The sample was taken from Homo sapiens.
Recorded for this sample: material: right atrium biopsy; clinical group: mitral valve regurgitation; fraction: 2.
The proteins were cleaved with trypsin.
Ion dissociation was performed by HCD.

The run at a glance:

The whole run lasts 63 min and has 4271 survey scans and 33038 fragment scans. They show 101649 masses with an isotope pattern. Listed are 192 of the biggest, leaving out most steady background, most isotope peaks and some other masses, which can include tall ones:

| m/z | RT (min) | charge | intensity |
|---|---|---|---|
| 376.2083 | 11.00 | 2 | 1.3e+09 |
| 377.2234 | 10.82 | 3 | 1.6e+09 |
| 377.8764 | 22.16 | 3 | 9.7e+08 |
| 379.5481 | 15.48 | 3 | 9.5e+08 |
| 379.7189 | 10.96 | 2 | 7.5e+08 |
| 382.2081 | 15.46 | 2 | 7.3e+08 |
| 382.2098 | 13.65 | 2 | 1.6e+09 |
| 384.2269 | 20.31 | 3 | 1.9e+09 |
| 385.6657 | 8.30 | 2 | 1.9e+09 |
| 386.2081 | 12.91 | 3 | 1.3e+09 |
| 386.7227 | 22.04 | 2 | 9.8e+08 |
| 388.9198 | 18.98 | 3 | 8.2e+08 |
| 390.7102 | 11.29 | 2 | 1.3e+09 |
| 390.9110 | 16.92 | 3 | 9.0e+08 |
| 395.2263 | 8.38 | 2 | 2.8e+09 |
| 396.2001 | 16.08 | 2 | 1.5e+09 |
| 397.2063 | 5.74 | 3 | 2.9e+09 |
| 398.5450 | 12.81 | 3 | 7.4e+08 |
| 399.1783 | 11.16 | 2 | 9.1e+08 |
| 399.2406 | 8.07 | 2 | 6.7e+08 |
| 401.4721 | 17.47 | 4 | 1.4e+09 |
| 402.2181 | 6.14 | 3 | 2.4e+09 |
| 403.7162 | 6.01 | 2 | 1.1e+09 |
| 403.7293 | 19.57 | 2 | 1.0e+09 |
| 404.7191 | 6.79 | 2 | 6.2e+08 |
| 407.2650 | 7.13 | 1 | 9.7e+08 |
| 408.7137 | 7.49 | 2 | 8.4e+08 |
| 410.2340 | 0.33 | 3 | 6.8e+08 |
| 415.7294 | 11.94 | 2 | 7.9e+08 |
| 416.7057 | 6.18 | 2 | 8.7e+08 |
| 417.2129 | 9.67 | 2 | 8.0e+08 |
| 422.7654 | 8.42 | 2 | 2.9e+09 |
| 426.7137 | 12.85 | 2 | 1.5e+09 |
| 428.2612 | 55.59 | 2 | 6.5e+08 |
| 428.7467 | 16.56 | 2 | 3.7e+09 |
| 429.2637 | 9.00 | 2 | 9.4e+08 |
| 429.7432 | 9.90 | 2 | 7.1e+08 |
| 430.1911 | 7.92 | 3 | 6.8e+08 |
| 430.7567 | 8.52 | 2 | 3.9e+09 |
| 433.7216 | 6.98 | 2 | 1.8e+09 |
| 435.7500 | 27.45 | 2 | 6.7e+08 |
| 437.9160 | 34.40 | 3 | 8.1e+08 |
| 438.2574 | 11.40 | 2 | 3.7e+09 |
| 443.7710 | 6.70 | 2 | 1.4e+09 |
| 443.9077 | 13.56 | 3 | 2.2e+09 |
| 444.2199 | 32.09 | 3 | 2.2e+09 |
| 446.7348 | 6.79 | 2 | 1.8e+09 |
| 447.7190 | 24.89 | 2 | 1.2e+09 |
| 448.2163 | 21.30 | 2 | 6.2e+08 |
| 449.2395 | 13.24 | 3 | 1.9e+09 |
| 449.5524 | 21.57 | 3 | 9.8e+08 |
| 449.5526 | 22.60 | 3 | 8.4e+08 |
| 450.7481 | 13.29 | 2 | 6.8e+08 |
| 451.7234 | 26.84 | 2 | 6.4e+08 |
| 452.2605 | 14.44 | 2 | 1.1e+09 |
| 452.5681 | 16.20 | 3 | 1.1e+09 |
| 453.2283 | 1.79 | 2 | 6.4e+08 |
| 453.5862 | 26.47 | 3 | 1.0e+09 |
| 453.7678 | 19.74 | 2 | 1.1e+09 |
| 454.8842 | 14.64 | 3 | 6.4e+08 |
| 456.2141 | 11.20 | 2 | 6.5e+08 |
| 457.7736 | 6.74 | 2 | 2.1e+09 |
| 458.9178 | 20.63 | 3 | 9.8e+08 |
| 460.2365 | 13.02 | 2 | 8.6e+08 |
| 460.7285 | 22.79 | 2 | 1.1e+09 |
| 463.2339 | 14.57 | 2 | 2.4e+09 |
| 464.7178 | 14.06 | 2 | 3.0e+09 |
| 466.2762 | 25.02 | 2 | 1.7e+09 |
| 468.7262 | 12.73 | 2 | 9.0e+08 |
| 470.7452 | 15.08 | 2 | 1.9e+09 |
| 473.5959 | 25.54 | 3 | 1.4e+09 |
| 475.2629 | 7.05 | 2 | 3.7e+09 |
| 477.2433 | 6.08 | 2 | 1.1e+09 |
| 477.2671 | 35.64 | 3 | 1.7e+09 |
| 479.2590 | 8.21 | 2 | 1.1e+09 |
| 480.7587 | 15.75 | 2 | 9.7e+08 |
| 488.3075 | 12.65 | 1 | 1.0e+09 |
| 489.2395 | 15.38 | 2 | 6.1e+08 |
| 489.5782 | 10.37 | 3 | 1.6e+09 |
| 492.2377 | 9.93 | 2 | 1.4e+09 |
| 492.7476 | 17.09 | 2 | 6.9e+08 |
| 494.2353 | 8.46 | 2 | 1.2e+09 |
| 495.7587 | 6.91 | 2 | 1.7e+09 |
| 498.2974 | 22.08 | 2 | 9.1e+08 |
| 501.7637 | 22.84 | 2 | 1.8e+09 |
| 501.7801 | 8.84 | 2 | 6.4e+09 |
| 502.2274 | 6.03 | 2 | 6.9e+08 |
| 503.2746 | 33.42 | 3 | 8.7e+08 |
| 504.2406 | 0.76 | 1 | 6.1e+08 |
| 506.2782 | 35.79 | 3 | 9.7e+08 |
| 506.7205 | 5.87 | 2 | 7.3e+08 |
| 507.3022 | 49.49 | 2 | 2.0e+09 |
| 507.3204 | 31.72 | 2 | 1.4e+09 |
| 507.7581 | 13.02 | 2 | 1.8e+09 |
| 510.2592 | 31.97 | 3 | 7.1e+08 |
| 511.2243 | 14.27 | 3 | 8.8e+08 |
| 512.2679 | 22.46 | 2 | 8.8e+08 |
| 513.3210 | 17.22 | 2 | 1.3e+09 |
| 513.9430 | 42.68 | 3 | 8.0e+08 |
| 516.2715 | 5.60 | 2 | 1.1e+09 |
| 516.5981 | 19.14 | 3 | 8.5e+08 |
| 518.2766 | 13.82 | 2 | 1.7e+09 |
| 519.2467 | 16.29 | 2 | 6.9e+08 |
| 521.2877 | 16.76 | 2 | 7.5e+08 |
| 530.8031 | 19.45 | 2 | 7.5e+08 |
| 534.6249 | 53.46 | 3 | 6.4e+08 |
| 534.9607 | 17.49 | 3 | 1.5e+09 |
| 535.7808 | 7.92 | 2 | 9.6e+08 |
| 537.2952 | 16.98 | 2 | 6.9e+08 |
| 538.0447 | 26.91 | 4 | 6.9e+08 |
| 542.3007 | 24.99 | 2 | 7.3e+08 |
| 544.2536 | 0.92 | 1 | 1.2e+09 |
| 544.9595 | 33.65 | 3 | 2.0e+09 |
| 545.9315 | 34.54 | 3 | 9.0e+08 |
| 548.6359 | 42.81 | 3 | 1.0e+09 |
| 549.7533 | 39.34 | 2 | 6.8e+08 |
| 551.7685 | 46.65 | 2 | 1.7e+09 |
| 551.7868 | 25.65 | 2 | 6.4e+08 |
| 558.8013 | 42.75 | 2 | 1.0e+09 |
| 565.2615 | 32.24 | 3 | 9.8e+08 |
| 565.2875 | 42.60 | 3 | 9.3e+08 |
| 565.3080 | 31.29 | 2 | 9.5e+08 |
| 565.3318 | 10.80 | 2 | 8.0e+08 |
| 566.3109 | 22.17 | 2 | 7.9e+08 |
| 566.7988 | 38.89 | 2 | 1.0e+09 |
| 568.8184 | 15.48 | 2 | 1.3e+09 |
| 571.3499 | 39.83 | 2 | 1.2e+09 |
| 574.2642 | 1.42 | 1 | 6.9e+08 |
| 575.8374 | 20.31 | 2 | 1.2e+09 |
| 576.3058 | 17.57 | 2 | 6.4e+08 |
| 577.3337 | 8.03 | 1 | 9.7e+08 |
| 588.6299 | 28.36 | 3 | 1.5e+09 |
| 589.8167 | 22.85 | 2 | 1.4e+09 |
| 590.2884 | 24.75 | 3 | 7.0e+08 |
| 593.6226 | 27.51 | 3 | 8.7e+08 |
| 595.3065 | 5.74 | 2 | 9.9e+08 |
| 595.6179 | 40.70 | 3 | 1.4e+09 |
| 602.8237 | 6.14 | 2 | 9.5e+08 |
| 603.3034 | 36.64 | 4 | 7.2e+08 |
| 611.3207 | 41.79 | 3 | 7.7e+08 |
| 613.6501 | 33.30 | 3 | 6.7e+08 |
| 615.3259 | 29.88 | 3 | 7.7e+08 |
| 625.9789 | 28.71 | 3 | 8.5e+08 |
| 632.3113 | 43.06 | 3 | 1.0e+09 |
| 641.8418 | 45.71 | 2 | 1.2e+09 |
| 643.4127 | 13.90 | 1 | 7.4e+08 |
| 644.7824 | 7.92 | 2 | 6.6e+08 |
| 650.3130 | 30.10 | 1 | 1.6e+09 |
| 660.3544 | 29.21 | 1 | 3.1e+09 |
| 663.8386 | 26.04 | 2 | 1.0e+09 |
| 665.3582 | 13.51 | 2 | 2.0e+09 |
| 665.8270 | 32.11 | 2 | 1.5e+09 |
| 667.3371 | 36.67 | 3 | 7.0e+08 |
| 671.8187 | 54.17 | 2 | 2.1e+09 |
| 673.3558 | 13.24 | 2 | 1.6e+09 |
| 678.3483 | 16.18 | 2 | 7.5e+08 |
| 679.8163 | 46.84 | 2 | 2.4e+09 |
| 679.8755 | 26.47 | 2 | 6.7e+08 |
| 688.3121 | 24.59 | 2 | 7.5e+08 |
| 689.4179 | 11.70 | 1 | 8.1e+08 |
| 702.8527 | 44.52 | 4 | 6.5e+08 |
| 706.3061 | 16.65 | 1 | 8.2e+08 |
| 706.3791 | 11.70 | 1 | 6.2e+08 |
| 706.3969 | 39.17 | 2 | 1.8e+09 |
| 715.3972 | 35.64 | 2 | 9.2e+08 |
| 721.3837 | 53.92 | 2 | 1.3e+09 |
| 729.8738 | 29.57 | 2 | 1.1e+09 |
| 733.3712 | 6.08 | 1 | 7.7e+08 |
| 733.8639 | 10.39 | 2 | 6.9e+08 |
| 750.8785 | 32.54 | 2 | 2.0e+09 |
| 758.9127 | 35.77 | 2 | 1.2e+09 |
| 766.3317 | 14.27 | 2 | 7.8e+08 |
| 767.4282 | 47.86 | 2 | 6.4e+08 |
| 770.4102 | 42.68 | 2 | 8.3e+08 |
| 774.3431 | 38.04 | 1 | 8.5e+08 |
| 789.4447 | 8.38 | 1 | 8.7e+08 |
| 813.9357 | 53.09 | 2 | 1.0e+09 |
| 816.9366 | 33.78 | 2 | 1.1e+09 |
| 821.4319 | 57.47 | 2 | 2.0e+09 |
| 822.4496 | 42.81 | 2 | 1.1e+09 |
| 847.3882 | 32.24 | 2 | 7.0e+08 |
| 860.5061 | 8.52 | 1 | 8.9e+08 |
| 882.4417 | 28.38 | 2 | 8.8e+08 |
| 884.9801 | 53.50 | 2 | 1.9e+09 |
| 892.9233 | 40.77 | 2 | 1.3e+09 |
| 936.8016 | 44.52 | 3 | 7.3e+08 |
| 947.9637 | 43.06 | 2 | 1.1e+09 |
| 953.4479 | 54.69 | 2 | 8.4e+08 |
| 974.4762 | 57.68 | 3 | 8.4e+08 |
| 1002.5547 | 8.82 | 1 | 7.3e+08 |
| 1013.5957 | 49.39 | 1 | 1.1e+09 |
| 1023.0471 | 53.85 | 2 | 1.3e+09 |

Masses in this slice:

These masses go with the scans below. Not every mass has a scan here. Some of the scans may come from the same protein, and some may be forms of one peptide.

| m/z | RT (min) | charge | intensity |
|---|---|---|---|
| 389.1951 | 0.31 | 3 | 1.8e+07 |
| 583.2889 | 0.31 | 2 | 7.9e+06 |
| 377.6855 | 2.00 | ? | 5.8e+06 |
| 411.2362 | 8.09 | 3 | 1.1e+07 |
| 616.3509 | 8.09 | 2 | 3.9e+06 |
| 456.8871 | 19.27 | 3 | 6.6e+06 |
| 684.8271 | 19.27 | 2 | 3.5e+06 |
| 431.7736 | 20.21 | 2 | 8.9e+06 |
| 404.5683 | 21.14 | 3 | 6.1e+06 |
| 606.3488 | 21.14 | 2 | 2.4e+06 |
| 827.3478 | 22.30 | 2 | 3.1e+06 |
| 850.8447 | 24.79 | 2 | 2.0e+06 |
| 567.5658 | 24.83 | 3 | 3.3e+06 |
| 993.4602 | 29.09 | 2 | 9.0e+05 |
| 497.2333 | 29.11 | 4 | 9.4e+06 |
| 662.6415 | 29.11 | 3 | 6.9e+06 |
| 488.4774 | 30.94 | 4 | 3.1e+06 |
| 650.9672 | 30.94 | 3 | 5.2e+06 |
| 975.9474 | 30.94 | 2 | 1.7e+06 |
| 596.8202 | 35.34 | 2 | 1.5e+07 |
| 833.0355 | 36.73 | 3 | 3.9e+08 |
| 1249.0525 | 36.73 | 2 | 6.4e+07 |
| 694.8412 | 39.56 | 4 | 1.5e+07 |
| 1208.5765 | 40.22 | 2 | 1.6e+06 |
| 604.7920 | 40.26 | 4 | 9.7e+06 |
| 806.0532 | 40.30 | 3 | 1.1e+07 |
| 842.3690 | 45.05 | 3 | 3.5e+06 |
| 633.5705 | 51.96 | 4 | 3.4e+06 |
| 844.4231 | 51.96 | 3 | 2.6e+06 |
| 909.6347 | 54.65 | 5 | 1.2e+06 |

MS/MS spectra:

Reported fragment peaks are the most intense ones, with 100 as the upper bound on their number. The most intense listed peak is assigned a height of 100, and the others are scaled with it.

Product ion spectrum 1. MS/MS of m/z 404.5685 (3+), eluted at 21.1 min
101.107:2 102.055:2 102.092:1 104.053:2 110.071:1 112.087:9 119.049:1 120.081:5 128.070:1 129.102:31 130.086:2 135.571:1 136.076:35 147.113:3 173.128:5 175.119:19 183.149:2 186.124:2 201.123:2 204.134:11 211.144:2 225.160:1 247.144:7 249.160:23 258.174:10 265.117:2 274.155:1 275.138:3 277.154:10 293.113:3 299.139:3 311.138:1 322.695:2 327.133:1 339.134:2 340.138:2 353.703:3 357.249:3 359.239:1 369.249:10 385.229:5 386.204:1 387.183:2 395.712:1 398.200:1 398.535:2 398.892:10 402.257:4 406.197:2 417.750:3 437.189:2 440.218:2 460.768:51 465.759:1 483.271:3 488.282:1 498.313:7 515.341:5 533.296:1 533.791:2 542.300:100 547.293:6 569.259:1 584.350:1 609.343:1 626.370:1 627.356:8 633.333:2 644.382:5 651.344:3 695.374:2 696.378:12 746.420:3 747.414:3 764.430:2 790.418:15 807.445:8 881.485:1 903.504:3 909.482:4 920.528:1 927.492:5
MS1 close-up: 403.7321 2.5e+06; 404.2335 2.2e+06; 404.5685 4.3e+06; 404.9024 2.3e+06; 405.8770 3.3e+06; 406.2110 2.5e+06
Marked peaks: 175.119 y1 +R, 402.257 y3 +AR, 515.341 y4 +I, 258.174 y4++, 644.382 y5 +E, 322.695 y5++, 807.445 y6 +Y, 920.528 y7 +L, 460.768 y7++, 542.300 y8++ +Y, 385.229 y3-NH3, 498.313 y4-NH3, 626.370 y5-H2O, 627.356 y5-NH3, 790.418 y6-NH3, 395.712 y6-NH3++, 903.504 y7-NH3, 533.296 y8-H2O++, 533.791 y8-NH3++, 274.155 b2-H2O, 275.138 b2-NH3, 101.107 a1, 398.892 precursor-NH3+++, 249.160 int(YL-CO), 265.117 int(YE-CO), 277.154 int(YL), 293.113 int(YE), 406.197 int(LYE), 440.218 int(YLY), 569.259 int(YLYE), 102.055 imm E, 112.087 imm R-NH3, 136.076 imm Y
Candidates, best first:
#1 KYLYEIARR (99%)
From: Albumin (ALB, P02768)

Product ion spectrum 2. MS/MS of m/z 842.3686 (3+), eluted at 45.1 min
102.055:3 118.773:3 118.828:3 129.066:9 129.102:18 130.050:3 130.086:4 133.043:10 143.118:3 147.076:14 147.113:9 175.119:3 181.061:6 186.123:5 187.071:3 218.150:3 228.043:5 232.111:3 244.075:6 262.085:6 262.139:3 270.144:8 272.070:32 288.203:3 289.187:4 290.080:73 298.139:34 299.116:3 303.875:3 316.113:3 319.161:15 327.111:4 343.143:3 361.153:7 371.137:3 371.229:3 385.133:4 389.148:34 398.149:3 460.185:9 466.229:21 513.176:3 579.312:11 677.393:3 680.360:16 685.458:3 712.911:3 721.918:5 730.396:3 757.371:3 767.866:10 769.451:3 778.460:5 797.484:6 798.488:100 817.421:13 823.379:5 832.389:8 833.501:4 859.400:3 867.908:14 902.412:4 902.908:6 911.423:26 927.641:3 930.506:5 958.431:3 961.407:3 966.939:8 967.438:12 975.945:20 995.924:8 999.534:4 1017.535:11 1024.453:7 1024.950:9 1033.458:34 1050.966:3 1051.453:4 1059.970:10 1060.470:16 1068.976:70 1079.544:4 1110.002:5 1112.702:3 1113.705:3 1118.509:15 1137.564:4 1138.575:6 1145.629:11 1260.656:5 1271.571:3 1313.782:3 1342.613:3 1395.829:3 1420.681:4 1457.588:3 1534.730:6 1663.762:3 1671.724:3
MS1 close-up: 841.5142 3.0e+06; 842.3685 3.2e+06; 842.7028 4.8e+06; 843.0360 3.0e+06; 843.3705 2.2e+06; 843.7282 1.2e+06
Marked peaks: 147.113 y1 +K, 262.139 y2 +D, 319.161 y3 +G, 466.229 y4 +F, 579.312 y5 +L, 680.360 y6 +T, 817.421 y7 +H, 930.506 y8 +L, 1017.535 y9 +S, 1145.629 y10 +K, 1260.656 y11 +D, 1420.681 y12 +C[+57.0215], 1534.730 y13 +N, 767.866 y13++, 1663.762 y14 +E, 832.389 y14++, 867.908 y15++ +A, 911.423 y16++ +S, 975.945 y17++ +E, 1033.458 y18++ +D, 1068.976 y19++ +A, 1118.509 y20++ +V, 130.050 b1 +[+27.9949]-T, 290.080 b2 +C[+57.0215], 389.148 b3 +V, 460.185 b4 +A, 129.102 y1-H2O, 130.086 y1-NH3, 823.379 y14-H2O++, 859.400 y15-NH3++, 902.412 y16-H2O++, 902.908 y16-NH3++, 966.939 y17-H2O++, 967.438 y17-NH3++, 1024.453 y18-H2O++, 1024.950 y18-NH3++, 1059.970 y19-H2O++, 1060.470 y19-NH3++, 1110.002 y20-NH3++, 272.070 b2-H2O, 371.137 b3-H2O, 102.055 a1, 262.085 a2, 361.153 a3, 187.071 int(AD), 316.113 int(ADE), 133.043 imm C(cam)
Candidates, best first:
#1 [+27.9949]-TC[+57.0215]VADESAENC[+57.0215]DKSLHTLFGDK (90%)
From: Albumin (ALB, P02768)

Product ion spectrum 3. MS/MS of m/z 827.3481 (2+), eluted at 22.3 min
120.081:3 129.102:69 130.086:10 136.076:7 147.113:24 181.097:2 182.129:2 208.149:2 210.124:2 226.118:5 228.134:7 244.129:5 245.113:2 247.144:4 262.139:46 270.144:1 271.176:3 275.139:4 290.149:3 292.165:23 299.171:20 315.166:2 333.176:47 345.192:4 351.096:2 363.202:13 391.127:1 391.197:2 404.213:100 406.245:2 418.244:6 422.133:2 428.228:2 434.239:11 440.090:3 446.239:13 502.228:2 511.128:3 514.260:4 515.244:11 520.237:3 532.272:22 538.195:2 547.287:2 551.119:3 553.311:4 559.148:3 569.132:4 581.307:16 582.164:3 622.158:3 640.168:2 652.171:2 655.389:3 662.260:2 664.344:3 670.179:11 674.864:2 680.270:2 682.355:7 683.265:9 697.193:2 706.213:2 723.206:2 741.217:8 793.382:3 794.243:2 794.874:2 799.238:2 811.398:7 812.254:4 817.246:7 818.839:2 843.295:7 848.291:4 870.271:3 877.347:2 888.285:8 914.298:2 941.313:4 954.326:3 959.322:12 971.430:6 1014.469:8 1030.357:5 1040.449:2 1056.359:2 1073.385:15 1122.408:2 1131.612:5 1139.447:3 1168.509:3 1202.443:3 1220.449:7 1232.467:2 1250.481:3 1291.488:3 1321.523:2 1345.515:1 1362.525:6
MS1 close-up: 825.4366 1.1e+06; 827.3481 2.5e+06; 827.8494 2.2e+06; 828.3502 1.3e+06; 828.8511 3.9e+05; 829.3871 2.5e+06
Marked peaks: 147.113 y1 +K, 262.139 y2 +D, 333.176 y3 +A, 404.213 y4 +A, 532.272 y5 +Q, 683.265 y6 +C[+47.9847], 843.295 y7 +C[+57.0215], 1073.385 y9 +TE, 1220.449 y10 +F, 1291.488 y11 +A, 1362.525 y12 +A, 292.165 b2 +YK, 363.202 b3 +A, 434.239 b4 +A, 581.307 b5 +F, 682.355 b6 +T, 811.398 b7 +E, 971.430 b8 +C[+57.0215], 1250.481 b10 +C[+47.9847]Q, 1321.523 b11 +A, 129.102 y1-H2O, 130.086 y1-NH3, 244.129 y2-H2O, 245.113 y2-NH3, 315.166 y3-H2O, 514.260 y5-H2O, 515.244 y5-NH3, 954.326 y8-H2O, 1056.359 y9-NH3, 1202.443 y10-H2O, 275.139 b2-NH3, 345.192 b3-H2O, 664.344 b6-H2O, 793.382 b7-H2O, 1232.467 b10-H2O, 406.245 a4, 553.311 a5, 818.839 precursor-NH3++, 271.176 int(KAA), 290.149 int(AAF), 351.096 int(C[+47.9847]QA), 391.127 int(TEC[+57.0215]), 391.197 int(AAFT), 418.244 int(KAAF), 422.133 int(C[+47.9847]QAA), 440.090 int(C[+57.0215]C[+47.9847]Q), 511.128 int(C[+57.0215]C[+47.9847]QA), 538.195 int(FTEC[+57.0215]), 569.132 int(EC[+57.0215]C[+47.9847]Q), 120.081 imm F, 136.076 imm Y
Candidates, best first:
#1 YKAAFTEC[+57.0215]C[+47.9847]QAADK (90%)
From: Albumin (ALB, P02768)

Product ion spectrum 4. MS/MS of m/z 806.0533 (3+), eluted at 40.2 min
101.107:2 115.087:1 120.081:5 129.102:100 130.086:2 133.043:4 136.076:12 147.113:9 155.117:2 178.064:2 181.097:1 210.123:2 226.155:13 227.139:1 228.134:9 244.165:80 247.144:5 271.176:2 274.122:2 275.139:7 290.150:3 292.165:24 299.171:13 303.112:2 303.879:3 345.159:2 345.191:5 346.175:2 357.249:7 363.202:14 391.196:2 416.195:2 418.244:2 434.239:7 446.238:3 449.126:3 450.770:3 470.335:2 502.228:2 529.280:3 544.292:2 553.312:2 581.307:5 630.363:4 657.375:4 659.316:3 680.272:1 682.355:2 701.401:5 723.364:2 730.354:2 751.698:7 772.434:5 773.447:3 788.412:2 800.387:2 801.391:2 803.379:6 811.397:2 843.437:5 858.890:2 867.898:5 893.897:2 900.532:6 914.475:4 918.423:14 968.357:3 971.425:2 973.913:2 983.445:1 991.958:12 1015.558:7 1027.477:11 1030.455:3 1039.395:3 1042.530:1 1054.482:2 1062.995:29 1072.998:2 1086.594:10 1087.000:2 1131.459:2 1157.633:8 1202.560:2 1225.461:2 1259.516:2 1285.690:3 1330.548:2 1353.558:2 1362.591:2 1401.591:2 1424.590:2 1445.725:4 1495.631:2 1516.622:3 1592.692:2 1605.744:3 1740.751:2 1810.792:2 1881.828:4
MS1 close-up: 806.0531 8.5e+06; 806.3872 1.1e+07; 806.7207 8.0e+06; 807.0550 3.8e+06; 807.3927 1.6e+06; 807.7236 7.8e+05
Compared with scan 3, the neutral mass is about 762.46 Da heavier. Shared peaks include scan 3's b2, b3, b4, b5, b6, b7, b8 and y1. Shifted by that mass: scan 3's y6 to 1445.725 (y13 here), y7 to 1605.744 (y14 here).
Marked peaks: 147.113 y1 +K, 244.165 y2 +P, 357.249 y3 +L, 470.335 y4 +L, 630.363 y5 +C[+57.0215], 701.401 y6 +A, 772.434 y7 +A, 900.532 y8 +K, 450.770 y8++, 1015.558 y9 +D, 1086.594 y10 +A, 1157.633 y11 +A, 1285.690 y12 +Q, 1445.725 y13 +C[+57.0215], 723.364 y13++, 1605.744 y14 +C[+57.0215], 803.379 y14++, 867.898 y15++ +E, 918.423 y16++ +T, 991.958 y17++ +F, 1027.477 y18++ +A, 1062.995 y19++ +A, 751.698 y20+++ +K, 292.165 b2 +YK, 363.202 b3 +A, 434.239 b4 +A, 581.307 b5 +F, 682.355 b6 +T, 811.397 b7 +E, 971.425 b8 +C[+57.0215], 1131.459 b9 +C[+57.0215], 1259.516 b10 +Q, 1330.548 b11 +A, 1401.591 b12 +A, 1516.622 b13 +D, 893.897 b16++ +KAA, 973.913 b17++ +C[+57.0215], 1030.455 b18++ +L, 1087.000 b19++ +L, 129.102 y1-H2O, 130.086 y1-NH3, 226.155 y2-H2O, 227.139 y2-NH3, 858.890 y15-H2O++, 983.445 y17-NH3++, 1054.482 y19-NH3++, 275.139 b2-NH3, 345.191 b3-H2O, 346.175 b3-NH3, 553.312 a5, 271.176 int(KAA), 274.122 int(C[+57.0215]L), 290.150 int(AAF), 303.112 int(AAC[+57.0215]), 345.159 int(AC[+57.0215]L), 391.196 int(AAFT), 416.195 int(AAC[+57.0215]L), 418.244 int(KAAF), 449.126 int(C[+57.0215]C[+57.0215]Q), 101.107 imm K, 120.081 imm F, 133.043 imm C(cam), 136.076 imm Y
Candidates, best first:
#1 YKAAFTEC[+57.0215]C[+57.0215]QAADKAAC[+57.0215]LLPK (99%)
From: Albumin (ALB, P02768)

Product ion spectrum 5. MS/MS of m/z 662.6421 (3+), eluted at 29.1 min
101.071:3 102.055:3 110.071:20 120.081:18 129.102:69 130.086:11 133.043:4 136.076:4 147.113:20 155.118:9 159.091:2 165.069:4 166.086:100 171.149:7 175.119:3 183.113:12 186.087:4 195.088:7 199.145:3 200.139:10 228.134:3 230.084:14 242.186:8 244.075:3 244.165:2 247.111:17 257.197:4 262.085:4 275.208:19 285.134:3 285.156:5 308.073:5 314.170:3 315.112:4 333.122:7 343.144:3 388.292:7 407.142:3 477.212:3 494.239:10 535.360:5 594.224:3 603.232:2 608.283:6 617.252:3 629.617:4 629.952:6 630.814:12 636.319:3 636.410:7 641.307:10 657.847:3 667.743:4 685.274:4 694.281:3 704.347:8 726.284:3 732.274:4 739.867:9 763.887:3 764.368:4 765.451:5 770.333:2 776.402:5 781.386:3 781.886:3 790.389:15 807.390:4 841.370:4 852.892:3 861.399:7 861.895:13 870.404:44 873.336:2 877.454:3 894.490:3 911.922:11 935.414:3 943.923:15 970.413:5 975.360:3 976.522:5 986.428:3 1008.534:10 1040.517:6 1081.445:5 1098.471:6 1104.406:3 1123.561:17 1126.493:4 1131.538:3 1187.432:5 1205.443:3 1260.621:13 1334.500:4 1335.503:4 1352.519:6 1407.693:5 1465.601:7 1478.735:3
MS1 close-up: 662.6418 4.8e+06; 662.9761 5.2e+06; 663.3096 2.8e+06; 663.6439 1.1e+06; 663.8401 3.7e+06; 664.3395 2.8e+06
Marked peaks: 147.113 y1 +K, 275.208 y2 +K, 388.292 y3 +L, 535.360 y4 +F, 636.410 y5 +T, 765.451 y6 +E, 894.490 y7 +E, 1008.534 y8 +N, 1123.561 y9 +D, 1260.621 y10 +H, 630.814 y10++, 1407.693 y11 +F, 704.347 y11++, 1478.735 y12 +A, 739.867 y12++, 790.389 y13++ +T, 870.404 y14++ +C[+57.0215], 943.923 y15++ +M[+15.9949], 629.617 y15+++, 247.111 b2 +VM[+15.9949], 407.142 b3 +C[+57.0215], 129.102 y1-H2O, 130.086 y1-NH3, 257.197 y2-H2O, 781.386 y13-H2O++, 861.399 y14-H2O++, 861.895 y14-NH3++, 911.922 y15-CH4SO++, 935.414 y15-NH3++, 183.113 b2-CH4SO, 343.144 b3-CH4SO, 641.307 precursor-CH4SO+++, 315.112 int(C[+57.0215]TA-H2O), 333.122 int(C[+57.0215]TA), 102.055 imm E, 110.071 imm H, 120.081 imm F, 133.043 imm C(cam), 629.952 y15+++ iso1, 781.886 y13-H2O++ iso1
Candidates, best first:
#1 VM[+15.9949]C[+57.0215]TAFHDNEETFLKK (99%)
From: Albumin (ALB, P02768)

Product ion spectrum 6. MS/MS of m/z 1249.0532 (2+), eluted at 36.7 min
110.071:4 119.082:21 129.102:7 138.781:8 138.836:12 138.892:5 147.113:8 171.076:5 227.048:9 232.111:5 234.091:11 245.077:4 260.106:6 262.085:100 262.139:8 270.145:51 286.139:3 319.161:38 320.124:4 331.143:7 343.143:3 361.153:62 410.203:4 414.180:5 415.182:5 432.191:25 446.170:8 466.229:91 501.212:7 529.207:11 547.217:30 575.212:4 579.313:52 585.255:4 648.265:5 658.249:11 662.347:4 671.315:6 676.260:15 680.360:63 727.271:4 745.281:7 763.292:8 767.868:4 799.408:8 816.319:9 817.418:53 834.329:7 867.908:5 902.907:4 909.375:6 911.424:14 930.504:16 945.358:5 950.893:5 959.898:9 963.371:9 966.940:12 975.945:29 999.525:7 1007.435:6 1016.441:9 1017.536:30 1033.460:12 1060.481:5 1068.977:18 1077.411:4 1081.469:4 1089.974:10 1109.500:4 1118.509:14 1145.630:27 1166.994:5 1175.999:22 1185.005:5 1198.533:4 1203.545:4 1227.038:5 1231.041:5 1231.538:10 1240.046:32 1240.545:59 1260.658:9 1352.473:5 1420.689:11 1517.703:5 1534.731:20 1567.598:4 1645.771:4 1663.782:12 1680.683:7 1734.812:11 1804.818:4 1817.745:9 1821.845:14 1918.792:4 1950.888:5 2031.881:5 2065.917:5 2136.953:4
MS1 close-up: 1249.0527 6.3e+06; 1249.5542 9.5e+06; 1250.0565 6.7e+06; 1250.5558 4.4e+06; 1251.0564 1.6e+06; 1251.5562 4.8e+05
Compared with scan 2, the neutral mass is about 27.99 Da lighter. Shared peaks include scan 2's y13++, y14, y15++, y16++, y17++, y18++, y19++ and y20++. Moved by the same mass: scan 2's b2 to 262.085, b3 to 361.153, b4 to 432.191.
Marked peaks: 147.113 y1 +K, 262.139 y2 +D, 319.161 y3 +G, 466.229 y4 +F, 579.313 y5 +L, 680.360 y6 +T, 817.418 y7 +H, 930.504 y8 +L, 1017.536 y9 +S, 1145.630 y10 +K, 1260.658 y11 +D, 1420.689 y12 +C[+57.0215], 1534.731 y13 +N, 767.868 y13++, 1663.782 y14 +E, 1734.812 y15 +A, 867.908 y15++, 1821.845 y16 +S, 911.424 y16++, 1950.888 y17 +E, 975.945 y17++, 2065.917 y18 +D, 1033.460 y18++, 2136.953 y19 +A, 1068.977 y19++, 1118.509 y20++ +V, 1198.533 y21++ +C[+57.0215], 262.085 b2 +TC[+57.0215], 361.153 b3 +V, 432.191 b4 +A, 547.217 b5 +D, 676.260 b6 +E, 763.292 b7 +S, 834.329 b8 +A, 963.371 b9 +E, 1077.411 b10 +N, 1352.473 b12 +C[+57.0215]D, 1567.598 b14 +KS, 1680.683 b15 +L, 1817.745 b16 +H, 909.375 b16++, 1918.792 b17 +T, 959.898 b17++, 2031.881 b18 +L, 1016.441 b18++, 1089.974 b19++ +F, 1175.999 b21++ +GD, 129.102 y1-H2O, 662.347 y6-H2O, 799.408 y7-H2O, 999.525 y9-H2O, 1517.703 y13-NH3, 1645.771 y14-H2O, 1804.818 y16-NH3, 902.907 y16-NH3++, 966.940 y17-H2O++, 343.143 b3-H2O, 414.180 b4-H2O, 529.207 b5-H2O, 658.249 b6-H2O, 745.281 b7-H2O, 816.319 b8-H2O, 945.358 b9-H2O, 950.893 b17-H2O++, 1007.435 b18-H2O++, 1081.469 b19-NH3++, 1166.994 b21-H2O++, 234.091 a2, 648.265 a6, 1240.046 precursor-H2O++, 1240.545 precursor-NH3++, 232.111 int(C[+57.0215]V-CO), 245.077 int(DE), 260.106 int(C[+57.0215]V), 286.139 int(VAD), 320.124 int(FGD), 331.143 int(C[+57.0215]VA), 415.182 int(VADE), 446.170 int(C[+57.0215]VAD), 110.071 imm H
Candidates, best first:
#1 TC[+57.0215]VADESAENC[+57.0215]DKSLHTLFGDK (99%)
From: Albumin (ALB, P02768)

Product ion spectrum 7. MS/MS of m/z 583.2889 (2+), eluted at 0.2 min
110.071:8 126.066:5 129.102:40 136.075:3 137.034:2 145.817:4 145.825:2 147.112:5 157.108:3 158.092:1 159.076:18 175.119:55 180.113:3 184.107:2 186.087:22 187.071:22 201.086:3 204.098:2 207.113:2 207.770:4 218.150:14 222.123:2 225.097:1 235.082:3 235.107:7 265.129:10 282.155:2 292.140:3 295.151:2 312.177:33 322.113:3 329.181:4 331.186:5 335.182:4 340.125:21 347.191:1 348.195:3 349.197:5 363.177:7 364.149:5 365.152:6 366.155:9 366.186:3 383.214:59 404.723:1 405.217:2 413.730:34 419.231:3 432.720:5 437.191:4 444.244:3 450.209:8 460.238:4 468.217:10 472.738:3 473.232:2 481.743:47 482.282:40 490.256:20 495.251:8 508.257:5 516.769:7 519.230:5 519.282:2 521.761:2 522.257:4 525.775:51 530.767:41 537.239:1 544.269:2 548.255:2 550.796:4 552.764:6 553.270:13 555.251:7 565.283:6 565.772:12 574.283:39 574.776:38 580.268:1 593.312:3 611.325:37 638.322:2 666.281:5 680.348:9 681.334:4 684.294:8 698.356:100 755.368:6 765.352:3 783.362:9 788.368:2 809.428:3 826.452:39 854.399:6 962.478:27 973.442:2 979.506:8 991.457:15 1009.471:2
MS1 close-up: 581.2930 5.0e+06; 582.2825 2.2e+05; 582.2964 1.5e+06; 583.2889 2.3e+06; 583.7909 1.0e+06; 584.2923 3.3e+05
Marked peaks: 175.119 y1 +R, 312.177 y2 +H, 383.214 y3 +A, 482.282 y4 +V, 611.325 y5 +E, 698.356 y6 +S, 826.452 y7 +K, 413.730 y7++, 979.506 y8 +H[+15.9949], 490.256 y8++, 525.775 y9++ +A, 187.071 b2 +DA, 340.125 b3 +H[+15.9949], 468.217 b4 +K, 555.251 b5 +S, 684.294 b6 +E, 783.362 b7 +V, 854.399 b8 +A, 991.457 b9 +H, 157.108 y1-H2O, 158.092 y1-NH3, 295.151 y2-NH3, 366.186 y3-NH3, 593.312 y5-H2O, 680.348 y6-H2O, 681.334 y6-NH3, 809.428 y7-NH3, 404.723 y7-H2O++, 405.217 y7-NH3++, 962.478 y8-NH3, 481.743 y8-NH3++, 516.769 y9-H2O++, 322.113 b3-H2O, 450.209 b4-H2O, 537.239 b5-H2O, 666.281 b6-H2O, 765.352 b7-H2O, 973.442 b9-H2O, 159.076 a2, 755.368 a7, 574.283 precursor-H2O++, 574.776 precursor-NH3++, 225.097 int(AH[+15.9949]), 282.155 int(H[+15.9949]K), 444.244 int(KSEV), 110.071 imm H
Candidates, best first:
#1 DAH[+15.9949]KSEVAHR (90%)
From: Albumin (ALB, P02768)

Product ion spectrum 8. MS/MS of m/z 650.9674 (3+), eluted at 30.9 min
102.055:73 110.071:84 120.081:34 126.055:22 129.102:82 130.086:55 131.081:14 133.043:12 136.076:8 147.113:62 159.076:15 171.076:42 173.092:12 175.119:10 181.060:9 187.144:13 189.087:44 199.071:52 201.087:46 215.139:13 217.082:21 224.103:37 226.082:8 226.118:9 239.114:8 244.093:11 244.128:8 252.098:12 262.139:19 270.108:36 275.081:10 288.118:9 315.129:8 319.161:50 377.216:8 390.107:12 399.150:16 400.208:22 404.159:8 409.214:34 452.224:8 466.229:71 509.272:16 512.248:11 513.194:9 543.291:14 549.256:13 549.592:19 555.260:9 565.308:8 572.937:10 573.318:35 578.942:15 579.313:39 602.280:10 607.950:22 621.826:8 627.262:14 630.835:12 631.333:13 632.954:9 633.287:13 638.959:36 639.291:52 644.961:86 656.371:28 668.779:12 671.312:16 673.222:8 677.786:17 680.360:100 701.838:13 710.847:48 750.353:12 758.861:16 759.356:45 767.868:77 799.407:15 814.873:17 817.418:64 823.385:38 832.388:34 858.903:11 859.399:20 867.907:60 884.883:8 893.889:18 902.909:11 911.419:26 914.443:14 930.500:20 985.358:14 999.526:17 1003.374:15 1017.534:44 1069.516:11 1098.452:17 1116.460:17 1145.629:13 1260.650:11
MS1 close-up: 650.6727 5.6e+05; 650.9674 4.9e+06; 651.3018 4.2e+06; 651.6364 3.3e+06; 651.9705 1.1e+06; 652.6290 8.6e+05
Against scan 6, the neutral mass is about 546.21 Da lighter. Shared peaks include that scan's y7, y8, y9, y10, y11, y13++, y15++ and y16++. Moved by the same mass: that scan's b7 to 217.082 (b2 here), b8 to 288.118 (b3 here).
Marked peaks: 147.113 y1 +K, 262.139 y2 +D, 319.161 y3 +G, 466.229 y4 +F, 579.313 y5 +L, 680.360 y6 +T, 817.418 y7 +H, 409.214 y7++, 930.500 y8 +L, 1017.534 y9 +S, 509.272 y9++, 1145.629 y10 +K, 573.318 y10++, 1260.650 y11 +D, 630.835 y11++, 710.847 y12++ +C[+57.0215], 767.868 y13++ +N, 832.388 y14++ +E, 555.260 y14+++, 867.907 y15++ +A, 578.942 y15+++, 911.419 y16++ +S, 607.950 y16+++, 217.082 b2 +ES, 288.118 b3 +A, 129.102 y1-H2O, 130.086 y1-NH3, 244.128 y2-H2O, 799.407 y7-H2O, 400.208 y7-H2O++, 999.526 y9-H2O, 621.826 y11-H2O++, 701.838 y12-H2O++, 758.861 y13-H2O++, 759.356 y13-NH3++, 823.385 y14-H2O++, 858.903 y15-H2O++, 859.399 y15-NH3++, 199.071 b2-H2O, 270.108 b3-H2O, 399.150 b4-H2O, 513.194 b5-H2O, 673.222 b6-H2O, 1003.374 b9-H2O, 1116.460 b10-H2O, 627.262 b11-H2O++, 677.786 b12-H2O++, 893.889 b16-H2O++, 102.055 a1, 189.087 a2, 644.961 precursor-H2O+++, 131.081 int(SA-CO), 159.076 int(SA), 173.092 int(AE-CO), 187.144 int(TL-CO), 201.087 int(AE), 215.139 int(TL), 226.082 int(EN-H2O), 239.114 int(HT), 244.093 int(EN), 275.081 int(NC[+57.0215]), 315.129 int(AEN), 390.107 int(NC[+57.0215]D), 404.159 int(C[+57.0215]DK), 110.071 imm H, 120.081 imm F, 133.043 imm C(cam), 631.333 y11++ iso1
Candidates, best first:
#1 ESAENC[+57.0215]DKSLHTLFGDK (99%)
From: Albumin (ALB, P02768)

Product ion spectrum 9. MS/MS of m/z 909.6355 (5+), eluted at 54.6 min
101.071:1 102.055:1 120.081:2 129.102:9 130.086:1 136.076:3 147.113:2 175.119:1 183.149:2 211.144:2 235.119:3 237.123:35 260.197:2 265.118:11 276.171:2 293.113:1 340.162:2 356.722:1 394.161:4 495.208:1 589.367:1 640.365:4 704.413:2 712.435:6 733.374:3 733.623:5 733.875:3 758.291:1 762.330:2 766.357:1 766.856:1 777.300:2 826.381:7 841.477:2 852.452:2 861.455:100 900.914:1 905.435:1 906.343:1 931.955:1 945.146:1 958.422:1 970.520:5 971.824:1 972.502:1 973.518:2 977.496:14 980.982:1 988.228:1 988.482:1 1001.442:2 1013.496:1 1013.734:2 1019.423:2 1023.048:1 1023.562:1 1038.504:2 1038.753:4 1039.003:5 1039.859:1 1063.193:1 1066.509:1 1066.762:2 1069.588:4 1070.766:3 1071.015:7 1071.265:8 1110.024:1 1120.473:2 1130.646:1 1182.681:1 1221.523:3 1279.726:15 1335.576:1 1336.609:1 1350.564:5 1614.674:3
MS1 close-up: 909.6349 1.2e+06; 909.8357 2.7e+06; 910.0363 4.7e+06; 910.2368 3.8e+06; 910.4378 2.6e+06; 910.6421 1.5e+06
Marked peaks: 147.113 y1 +K, 260.197 y2 +I, 712.435 y6, 356.722 y6++, 841.477 y7 +E, 970.520 y8 +E, 1069.588 y9 +V, 1182.681 y10 +L, 1279.726 y11 +P, 640.365 y11++, 704.413 y12++ +K, 973.518 y16++, 1023.048 y17++ +V, 945.146 y23+++, 977.496 y24+++ +P, 1063.193 y27+++ +AAD, 265.118 b2 +TY, 394.161 b3 +E, 495.208 b4 +T, 1614.674 b14, 129.102 y1-H2O, 130.086 y1-NH3, 237.123 a2, 340.162 int(PQN), 758.291 int(PHEC[+57.0215]YA), 101.071 imm Q, 102.055 imm E, 120.081 imm F, 136.076 imm Y
Candidates, best first:
#1 TYETTLEKC[+57.0215]C[+57.0215]AAADPHEC[+57.0215]YAKVFDEFKPLVEEPQNLIK (90%)
From: Albumin (ALB, P02768)

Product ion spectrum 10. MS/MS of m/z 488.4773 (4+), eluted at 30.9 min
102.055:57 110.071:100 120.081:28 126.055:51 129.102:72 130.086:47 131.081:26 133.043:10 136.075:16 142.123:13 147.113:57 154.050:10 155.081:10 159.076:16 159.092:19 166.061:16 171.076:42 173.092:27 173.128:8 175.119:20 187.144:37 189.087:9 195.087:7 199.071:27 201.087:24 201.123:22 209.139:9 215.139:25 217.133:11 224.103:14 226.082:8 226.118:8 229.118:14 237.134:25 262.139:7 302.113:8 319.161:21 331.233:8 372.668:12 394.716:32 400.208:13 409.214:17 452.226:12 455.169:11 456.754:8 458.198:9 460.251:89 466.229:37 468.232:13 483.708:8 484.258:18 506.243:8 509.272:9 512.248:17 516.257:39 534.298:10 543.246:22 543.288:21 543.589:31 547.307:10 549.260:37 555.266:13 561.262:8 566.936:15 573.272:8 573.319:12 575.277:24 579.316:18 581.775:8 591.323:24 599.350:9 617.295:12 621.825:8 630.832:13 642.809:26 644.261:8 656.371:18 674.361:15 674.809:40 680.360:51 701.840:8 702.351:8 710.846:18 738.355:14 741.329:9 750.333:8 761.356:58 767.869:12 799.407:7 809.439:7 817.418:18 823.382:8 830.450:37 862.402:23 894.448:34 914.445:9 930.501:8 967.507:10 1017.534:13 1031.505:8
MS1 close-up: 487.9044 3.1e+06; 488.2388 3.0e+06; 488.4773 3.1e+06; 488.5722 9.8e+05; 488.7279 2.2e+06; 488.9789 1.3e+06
The same neutral mass as scan 8, at another charge and at about the same time. The peaks in common include that scan's y8, y9, y9++, y10++, y11++, y12++, y13++ and y14+++.
Marked peaks: 147.113 y1 +K, 262.139 y2 +D, 319.161 y3 +G, 466.229 y4 +F, 579.316 y5 +L, 680.360 y6 +T, 817.418 y7 +H, 409.214 y7++, 930.501 y8 +L, 1017.534 y9 +S, 509.272 y9++, 573.319 y10++ +K, 630.832 y11++ +D, 710.846 y12++ +C[+57.0215], 767.869 y13++ +N, 512.248 y13+++, 555.266 y14+++ +E, 458.198 b12+++, 129.102 y1-H2O, 130.086 y1-NH3, 799.407 y7-H2O, 400.208 y7-H2O++, 456.754 y8-H2O++, 621.825 y11-H2O++, 701.840 y12-H2O++, 823.382 y14-H2O++, 199.071 b2-H2O, 102.055 a1, 189.087 a2, 110.071 imm H, 120.081 imm F, 133.043 imm C(cam)
Candidates, best first:
#1 ESAENC[+57.0215]DKSLHTLFGDK (99%)
From: Albumin (ALB, P02768)

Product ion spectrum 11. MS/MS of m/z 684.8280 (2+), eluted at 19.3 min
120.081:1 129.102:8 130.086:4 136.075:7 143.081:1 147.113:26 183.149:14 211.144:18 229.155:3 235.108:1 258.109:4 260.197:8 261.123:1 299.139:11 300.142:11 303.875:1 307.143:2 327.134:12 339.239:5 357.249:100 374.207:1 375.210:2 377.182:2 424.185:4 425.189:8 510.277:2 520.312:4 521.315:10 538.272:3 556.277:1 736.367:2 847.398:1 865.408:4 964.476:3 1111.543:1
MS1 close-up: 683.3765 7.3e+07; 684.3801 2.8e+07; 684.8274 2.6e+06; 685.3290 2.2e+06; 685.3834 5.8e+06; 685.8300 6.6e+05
Marked peaks: 147.113 y1 +K, 307.143 y2 +C[+57.0215], 736.367 y6, 865.408 y7 +E, 964.476 y8 +V, 1111.543 y9 +F, 556.277 y9++, 143.081 b2 +AA, 258.109 b3 +D, 129.102 y1-H2O, 130.086 y1-NH3, 847.398 y7-H2O, 120.081 imm F
Candidates, best first:
#1 AADFVESKDVC[+57.0215]K (99%)
From: Albumin (ALB, P02768)

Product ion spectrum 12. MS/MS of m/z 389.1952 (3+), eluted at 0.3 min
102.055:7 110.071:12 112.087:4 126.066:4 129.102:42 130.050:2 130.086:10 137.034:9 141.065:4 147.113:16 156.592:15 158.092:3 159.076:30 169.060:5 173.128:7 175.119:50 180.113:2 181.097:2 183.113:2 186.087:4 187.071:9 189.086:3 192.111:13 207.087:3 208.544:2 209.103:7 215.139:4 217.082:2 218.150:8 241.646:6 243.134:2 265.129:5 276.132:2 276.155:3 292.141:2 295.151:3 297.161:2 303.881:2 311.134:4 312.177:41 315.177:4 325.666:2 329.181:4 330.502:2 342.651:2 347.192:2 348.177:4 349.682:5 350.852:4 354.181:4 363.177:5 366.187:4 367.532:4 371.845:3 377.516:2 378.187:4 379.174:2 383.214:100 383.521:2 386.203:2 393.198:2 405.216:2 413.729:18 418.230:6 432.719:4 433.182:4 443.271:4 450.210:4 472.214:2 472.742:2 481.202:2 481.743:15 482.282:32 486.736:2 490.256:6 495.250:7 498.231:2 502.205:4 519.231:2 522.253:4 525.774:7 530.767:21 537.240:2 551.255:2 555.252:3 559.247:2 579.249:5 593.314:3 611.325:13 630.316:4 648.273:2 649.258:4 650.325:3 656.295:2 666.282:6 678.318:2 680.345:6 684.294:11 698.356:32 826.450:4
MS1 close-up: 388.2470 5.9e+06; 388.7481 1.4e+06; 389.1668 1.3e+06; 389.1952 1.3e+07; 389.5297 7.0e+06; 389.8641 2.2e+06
The same neutral mass as scan 7, at another charge and at about the same time. Recurring here: that scan's y3, y4, y5, y6, y7, y7++, y8++ and y9++.
Marked peaks: 175.119 y1 +R, 312.177 y2 +H, 156.592 y2++, 383.214 y3 +A, 192.111 y3++, 482.282 y4 +V, 241.646 y4++, 611.325 y5 +E, 698.356 y6 +S, 349.682 y6++, 826.450 y7 +K, 413.729 y7++, 276.155 y7+++, 490.256 y8++ +H[+15.9949], 525.774 y9++ +A, 350.852 y9+++, 187.071 b2 +DA, 555.252 b5 +H[+15.9949]KS, 684.294 b6 +E, 342.651 b6++, 158.092 y1-NH3, 295.151 y2-NH3, 366.187 y3-NH3, 593.314 y5-H2O, 297.161 y5-H2O++, 680.345 y6-H2O, 405.216 y7-NH3++, 481.743 y8-NH3++, 169.060 b2-H2O, 450.210 b4-H2O, 537.240 b5-H2O, 666.282 b6-H2O, 159.076 a2, 656.295 a6, 383.521 precursor-NH3+++, 189.086 int(SE-CO), 209.103 int(AH), 217.082 int(SE), 498.231 int(H[+15.9949]KSE), 102.055 imm E, 110.071 imm H, 112.087 imm R-NH3
Candidates, best first:
#1 DAH[+15.9949]KSEVAHR (90%)
From: Albumin (ALB, P02768)

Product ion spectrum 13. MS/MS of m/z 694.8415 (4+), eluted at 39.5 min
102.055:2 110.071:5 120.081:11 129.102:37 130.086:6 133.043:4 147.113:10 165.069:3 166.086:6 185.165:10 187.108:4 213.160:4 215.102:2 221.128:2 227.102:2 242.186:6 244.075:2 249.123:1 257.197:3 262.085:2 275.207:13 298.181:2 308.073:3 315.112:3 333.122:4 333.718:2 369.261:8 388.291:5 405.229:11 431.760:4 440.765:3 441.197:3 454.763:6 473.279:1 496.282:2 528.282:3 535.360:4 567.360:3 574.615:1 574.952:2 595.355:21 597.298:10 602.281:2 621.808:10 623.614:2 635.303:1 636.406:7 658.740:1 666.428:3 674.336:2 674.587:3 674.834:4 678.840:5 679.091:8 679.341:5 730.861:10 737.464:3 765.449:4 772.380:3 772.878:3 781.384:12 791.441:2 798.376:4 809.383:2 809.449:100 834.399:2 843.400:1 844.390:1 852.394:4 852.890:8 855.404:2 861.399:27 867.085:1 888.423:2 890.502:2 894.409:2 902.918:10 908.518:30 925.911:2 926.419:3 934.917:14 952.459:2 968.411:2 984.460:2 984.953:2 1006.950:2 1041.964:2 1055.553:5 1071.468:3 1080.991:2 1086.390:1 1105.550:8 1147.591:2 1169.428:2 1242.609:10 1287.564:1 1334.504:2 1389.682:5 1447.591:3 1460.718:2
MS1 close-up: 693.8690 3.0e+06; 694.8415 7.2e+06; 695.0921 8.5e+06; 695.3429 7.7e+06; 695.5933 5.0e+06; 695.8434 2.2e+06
Relative to scan 5, the neutral mass is about 790.43 Da heavier. The peaks in common include scan 5's y1, y2, y3, y4, y5 and y6.
Marked peaks: 147.113 y1 +K, 275.207 y2 +K, 388.291 y3 +L, 535.360 y4 +F, 636.406 y5 +T, 765.449 y6 +E, 1105.550 y9 +D[-18.0106]NE, 1242.609 y10 +H, 621.808 y10++, 1389.682 y11 +F, 1460.718 y12 +A, 730.861 y12++, 781.384 y13++ +T, 861.399 y14++ +C[+57.0215], 934.917 y15++ +M[+15.9949], 623.614 y15+++, 984.460 y16++ +V, 1041.964 y17++ +D, 855.404 y21+++, 888.423 y22+++ +V, 213.160 b2 +LV, 369.261 b3 +R, 595.355 b5 +PE, 298.181 b5++, 809.449 b7 +VD, 405.229 b7++, 908.518 b8 +V, 454.763 b8++, 1055.553 b9 +M[+15.9949], 528.282 b9++, 129.102 y1-H2O, 130.086 y1-NH3, 257.197 y2-H2O, 772.380 y13-H2O++, 772.878 y13-NH3++, 852.394 y14-H2O++, 852.890 y14-NH3++, 902.918 y15-CH4SO++, 925.911 y15-H2O++, 952.459 y16-CH4SO++, 791.441 b7-H2O, 890.502 b8-H2O, 185.165 a2, 567.360 a5, 678.840 precursor-CH4SO++++, 187.108 int(VD-CO), 215.102 int(VD), 221.128 int(TF-CO), 227.102 int(PE), 242.186 int(LK), 244.075 int(C[+57.0215]T-H2O), 249.123 int(TF), 262.085 int(C[+57.0215]T), 308.073 int(M[+15.9949]C[+57.0215]), 315.112 int(C[+57.0215]TA-H2O), 333.122 int(C[+57.0215]TA), 441.197 int(PEVD), 102.055 imm E, 110.071 imm H, 120.081 imm F, 133.043 imm C(cam), 679.091 precursor-CH4SO++++ iso1, 679.341 precursor-CH4SO++++ iso2, 926.419 y15-H2O++ iso1
Candidates, best first:
#1 LVRPEVDVM[+15.9949]C[+57.0215]TAFHD[-18.0106]NEETFLKK (70%)
#2 LVRPEVDVM[+15.9949]C[+57.0215]TAFHDNE[-18.0106]ETFLKK (20%)
Localization is not certain.
From: Albumin (ALB, P02768)

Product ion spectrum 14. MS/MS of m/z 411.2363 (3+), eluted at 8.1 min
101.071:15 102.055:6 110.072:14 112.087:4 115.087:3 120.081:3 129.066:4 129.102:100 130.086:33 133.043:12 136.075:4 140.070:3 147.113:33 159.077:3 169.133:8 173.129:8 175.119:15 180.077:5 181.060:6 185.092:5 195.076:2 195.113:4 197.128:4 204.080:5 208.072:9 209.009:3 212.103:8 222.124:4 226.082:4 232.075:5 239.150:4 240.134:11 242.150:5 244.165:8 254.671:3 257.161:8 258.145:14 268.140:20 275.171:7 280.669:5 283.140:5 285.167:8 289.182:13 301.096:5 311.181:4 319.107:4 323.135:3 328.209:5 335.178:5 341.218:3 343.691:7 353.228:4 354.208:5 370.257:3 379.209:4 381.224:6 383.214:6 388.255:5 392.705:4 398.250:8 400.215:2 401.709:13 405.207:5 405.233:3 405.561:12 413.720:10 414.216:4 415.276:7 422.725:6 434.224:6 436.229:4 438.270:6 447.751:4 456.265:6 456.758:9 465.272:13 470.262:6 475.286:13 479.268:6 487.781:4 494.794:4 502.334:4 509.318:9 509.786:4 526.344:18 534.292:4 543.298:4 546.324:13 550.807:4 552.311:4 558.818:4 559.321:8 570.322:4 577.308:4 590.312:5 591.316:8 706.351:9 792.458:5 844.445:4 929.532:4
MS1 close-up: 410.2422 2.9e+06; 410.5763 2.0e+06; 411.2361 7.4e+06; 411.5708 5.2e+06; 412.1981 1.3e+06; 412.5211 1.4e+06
Marked peaks: 147.113 y1 +K, 275.171 y2 +Q, 388.255 y3 +L, 475.286 y4 +S, 546.324 y5 +A, 706.351 y6 +C[+57.0215], 285.167 b2 +QR, 398.250 b3 +L, 526.344 b4 +K, 343.691 b5++ +C[+57.0215], 379.209 b6++ +A, 844.445 b7 +S, 422.725 b7++, 479.268 b8++ +L, 543.298 b9++ +Q, 129.102 y1-H2O, 130.086 y1-NH3, 257.161 y2-H2O, 258.145 y2-NH3, 268.140 b2-NH3, 381.224 b3-NH3, 509.318 b4-NH3, 254.671 b4-H2O++, 335.178 b5-NH3++, 413.720 b7-H2O++, 414.216 b7-NH3++, 470.262 b8-H2O++, 534.292 b9-H2O++, 101.071 a1, 370.257 a3, 405.233 precursor-H2O+++, 405.561 precursor-NH3+++, 301.096 int(C[+57.0215]AS-H2O), 319.107 int(C[+57.0215]AS), 400.215 int(ASLQ), 112.087 imm R-NH3, 133.043 imm C(cam)
Candidates, best first:
#1 QRLKC[+57.0215]ASLQK (99%)
From: Albumin (ALB, P02768)

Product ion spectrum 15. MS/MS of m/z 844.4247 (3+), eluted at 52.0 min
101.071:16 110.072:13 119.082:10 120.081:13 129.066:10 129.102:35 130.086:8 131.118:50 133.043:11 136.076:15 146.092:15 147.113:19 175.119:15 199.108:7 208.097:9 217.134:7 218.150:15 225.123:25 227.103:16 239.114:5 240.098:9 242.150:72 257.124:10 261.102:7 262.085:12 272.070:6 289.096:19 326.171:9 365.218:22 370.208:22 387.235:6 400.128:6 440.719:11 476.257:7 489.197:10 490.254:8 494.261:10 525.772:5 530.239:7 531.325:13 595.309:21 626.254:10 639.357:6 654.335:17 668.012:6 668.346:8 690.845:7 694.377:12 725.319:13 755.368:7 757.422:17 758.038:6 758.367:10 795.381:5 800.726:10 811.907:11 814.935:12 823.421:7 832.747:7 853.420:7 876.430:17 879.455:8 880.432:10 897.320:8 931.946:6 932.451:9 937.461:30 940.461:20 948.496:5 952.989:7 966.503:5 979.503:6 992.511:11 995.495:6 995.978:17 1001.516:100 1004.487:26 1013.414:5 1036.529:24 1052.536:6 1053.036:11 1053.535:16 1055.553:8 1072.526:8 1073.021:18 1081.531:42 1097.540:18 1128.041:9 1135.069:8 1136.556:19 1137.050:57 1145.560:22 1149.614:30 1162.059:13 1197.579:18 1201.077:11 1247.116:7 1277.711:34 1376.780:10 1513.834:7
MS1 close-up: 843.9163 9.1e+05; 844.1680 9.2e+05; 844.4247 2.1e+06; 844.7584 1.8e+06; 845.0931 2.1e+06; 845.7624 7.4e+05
Marked peaks: 147.113 y1 +K, 218.150 y2 +A, 365.218 y3 +F, 494.261 y4 +E, 595.309 y5 +T, 694.377 y6 +V, 823.421 y7 +E, 937.461 y8 +N, 1036.529 y9 +V, 1149.614 y10 +L, 1277.711 y11 +K, 639.357 y11++, 1376.780 y12 +V, 1513.834 y13 +H, 757.422 y13++, 814.935 y14++ +D, 879.455 y15++ +E, 952.989 y16++ +F, 1001.516 y17++ +P, 1081.531 y18++ +C[+57.0215], 1145.560 y19++ +Q, 242.150 b2 +LQ, 370.208 b3 +Q, 530.239 b4 +C[+57.0215], 129.102 y1-H2O, 130.086 y1-NH3, 992.511 y17-H2O++, 1072.526 y18-H2O++, 1073.021 y18-NH3++, 1136.556 y19-H2O++, 1137.050 y19-NH3++, 1201.077 y20-NH3++, 225.123 b2-NH3, 257.124 int(QQ), 261.102 int(QC[+57.0215]-CO), 289.096 int(QC[+57.0215]), 489.197 int(PFED), 626.254 int(PFEDH), 101.071 imm Q, 110.072 imm H, 120.081 imm F, 133.043 imm C(cam)
Candidates, best first:
#1 LQQC[+57.0215]PFEDHVKLVNEVTEFAK (99%)
From: Albumin (ALB, P02768)

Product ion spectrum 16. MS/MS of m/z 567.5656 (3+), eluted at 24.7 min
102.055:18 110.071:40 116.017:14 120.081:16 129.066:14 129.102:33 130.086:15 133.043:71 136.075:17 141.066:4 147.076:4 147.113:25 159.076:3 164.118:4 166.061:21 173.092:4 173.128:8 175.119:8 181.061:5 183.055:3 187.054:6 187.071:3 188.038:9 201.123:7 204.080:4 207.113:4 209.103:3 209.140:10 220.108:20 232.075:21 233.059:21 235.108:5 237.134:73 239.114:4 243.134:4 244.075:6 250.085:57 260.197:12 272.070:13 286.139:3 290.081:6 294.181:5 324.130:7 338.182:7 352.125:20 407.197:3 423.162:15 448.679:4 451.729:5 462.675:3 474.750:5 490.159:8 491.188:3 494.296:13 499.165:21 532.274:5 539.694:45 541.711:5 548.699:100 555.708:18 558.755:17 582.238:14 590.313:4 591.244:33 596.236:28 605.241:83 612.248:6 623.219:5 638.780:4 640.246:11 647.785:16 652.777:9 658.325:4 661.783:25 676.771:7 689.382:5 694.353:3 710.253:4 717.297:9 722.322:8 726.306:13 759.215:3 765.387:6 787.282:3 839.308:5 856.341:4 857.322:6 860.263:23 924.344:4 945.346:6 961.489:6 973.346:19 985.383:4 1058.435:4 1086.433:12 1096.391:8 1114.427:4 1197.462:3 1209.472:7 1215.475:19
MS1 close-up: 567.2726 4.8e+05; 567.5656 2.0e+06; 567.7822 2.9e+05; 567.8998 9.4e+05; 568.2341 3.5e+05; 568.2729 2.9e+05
Marked peaks: 250.085 y2 +C[+57.0215]A, 237.134 b2 +VH, 338.182 b3 +T, 787.282 b6 +EC[+57.0215]C[+57.0215], 924.344 b7 +H, 462.675 b7++, 491.188 b8++ +G, 1096.391 b9 +D, 548.699 b9++, 1209.472 b10 +L, 605.241 b10++, 661.783 b11++ +L, 726.306 b12++ +E, 232.075 y2-H2O, 539.694 b9-H2O++, 596.236 b10-H2O++, 652.777 b11-H2O++, 717.297 b12-H2O++, 209.140 a2, 286.139 int(GDL), 102.055 imm E, 110.071 imm H, 133.043 imm C(cam)
Candidates, best first:
#1 VHTEC[+57.0215]C[+57.0215]HGDLLEC[+57.0215]A (99%)
From: Albumin (ALB, P02768)

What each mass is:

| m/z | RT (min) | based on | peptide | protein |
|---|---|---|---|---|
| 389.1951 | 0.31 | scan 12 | DAH[+15.9949]KSEVAHR | ALB |
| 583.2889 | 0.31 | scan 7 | DAH[+15.9949]KSEVAHR | ALB |
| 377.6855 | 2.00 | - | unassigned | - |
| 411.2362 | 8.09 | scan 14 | QRLKC[+57.0215]ASLQK | ALB |
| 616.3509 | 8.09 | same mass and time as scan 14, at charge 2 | QRLKC[+57.0215]ASLQK | ALB |
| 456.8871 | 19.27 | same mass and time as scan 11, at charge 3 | AADFVESKDVC[+57.0215]K | ALB |
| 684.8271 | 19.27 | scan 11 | AADFVESKDVC[+57.0215]K | ALB |
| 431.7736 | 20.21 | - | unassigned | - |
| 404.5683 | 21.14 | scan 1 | KYLYEIARR | ALB |
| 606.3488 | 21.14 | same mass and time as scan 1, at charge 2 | KYLYEIARR | ALB |
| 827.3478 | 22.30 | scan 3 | YKAAFTEC[+57.0215]C[+47.9847]QAADK | ALB |
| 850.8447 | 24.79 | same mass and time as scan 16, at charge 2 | VHTEC[+57.0215]C[+57.0215]HGDLLEC[+57.0215]A | ALB |
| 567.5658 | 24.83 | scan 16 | VHTEC[+57.0215]C[+57.0215]HGDLLEC[+57.0215]A | ALB |
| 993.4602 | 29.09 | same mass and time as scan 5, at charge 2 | VM[+15.9949]C[+57.0215]TAFHDNEETFLKK | ALB |
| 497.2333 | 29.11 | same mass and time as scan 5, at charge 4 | VM[+15.9949]C[+57.0215]TAFHDNEETFLKK | ALB |
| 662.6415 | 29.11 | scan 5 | VM[+15.9949]C[+57.0215]TAFHDNEETFLKK | ALB |
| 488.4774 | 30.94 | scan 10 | ESAENC[+57.0215]DKSLHTLFGDK | ALB |
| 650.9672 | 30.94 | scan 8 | ESAENC[+57.0215]DKSLHTLFGDK | ALB |
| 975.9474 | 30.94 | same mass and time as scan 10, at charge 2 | ESAENC[+57.0215]DKSLHTLFGDK | ALB |
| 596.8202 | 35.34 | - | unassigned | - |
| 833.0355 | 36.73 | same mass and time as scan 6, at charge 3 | TC[+57.0215]VADESAENC[+57.0215]DKSLHTLFGDK | ALB |
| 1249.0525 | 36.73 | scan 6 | TC[+57.0215]VADESAENC[+57.0215]DKSLHTLFGDK | ALB |
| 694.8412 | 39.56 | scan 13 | LVRPEVDVM[+15.9949]C[+57.0215]TAFHD[-18.0106]NEETFLKK (site uncertain) | ALB |
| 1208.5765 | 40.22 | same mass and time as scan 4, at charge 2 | YKAAFTEC[+57.0215]C[+57.0215]QAADKAAC[+57.0215]LLPK | ALB |
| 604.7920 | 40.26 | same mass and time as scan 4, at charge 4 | YKAAFTEC[+57.0215]C[+57.0215]QAADKAAC[+57.0215]LLPK | ALB |
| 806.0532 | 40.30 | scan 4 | YKAAFTEC[+57.0215]C[+57.0215]QAADKAAC[+57.0215]LLPK | ALB |
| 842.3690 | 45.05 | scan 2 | [+27.9949]-TC[+57.0215]VADESAENC[+57.0215]DKSLHTLFGDK | ALB |
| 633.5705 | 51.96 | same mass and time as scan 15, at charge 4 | LQQC[+57.0215]PFEDHVKLVNEVTEFAK | ALB |
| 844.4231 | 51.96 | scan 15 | LQQC[+57.0215]PFEDHVKLVNEVTEFAK | ALB |
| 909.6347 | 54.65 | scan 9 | TYETTLEKC[+57.0215]C[+57.0215]AAADPHEC[+57.0215]YAKVFDEFKPLVEEPQNLIK | ALB |

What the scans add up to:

- Scans 1, 2, 3, 4, 5, 6, 7, 8, 9, 10, 11, 12, 13, 14, 15 and 16: 13 peptides of Albumin (ALB, P02768). These scans cover residues 25-34, 55-97, 139-169, 185-205, 220-229, 265-278, 330-341 and 376-413 of its 609 residues.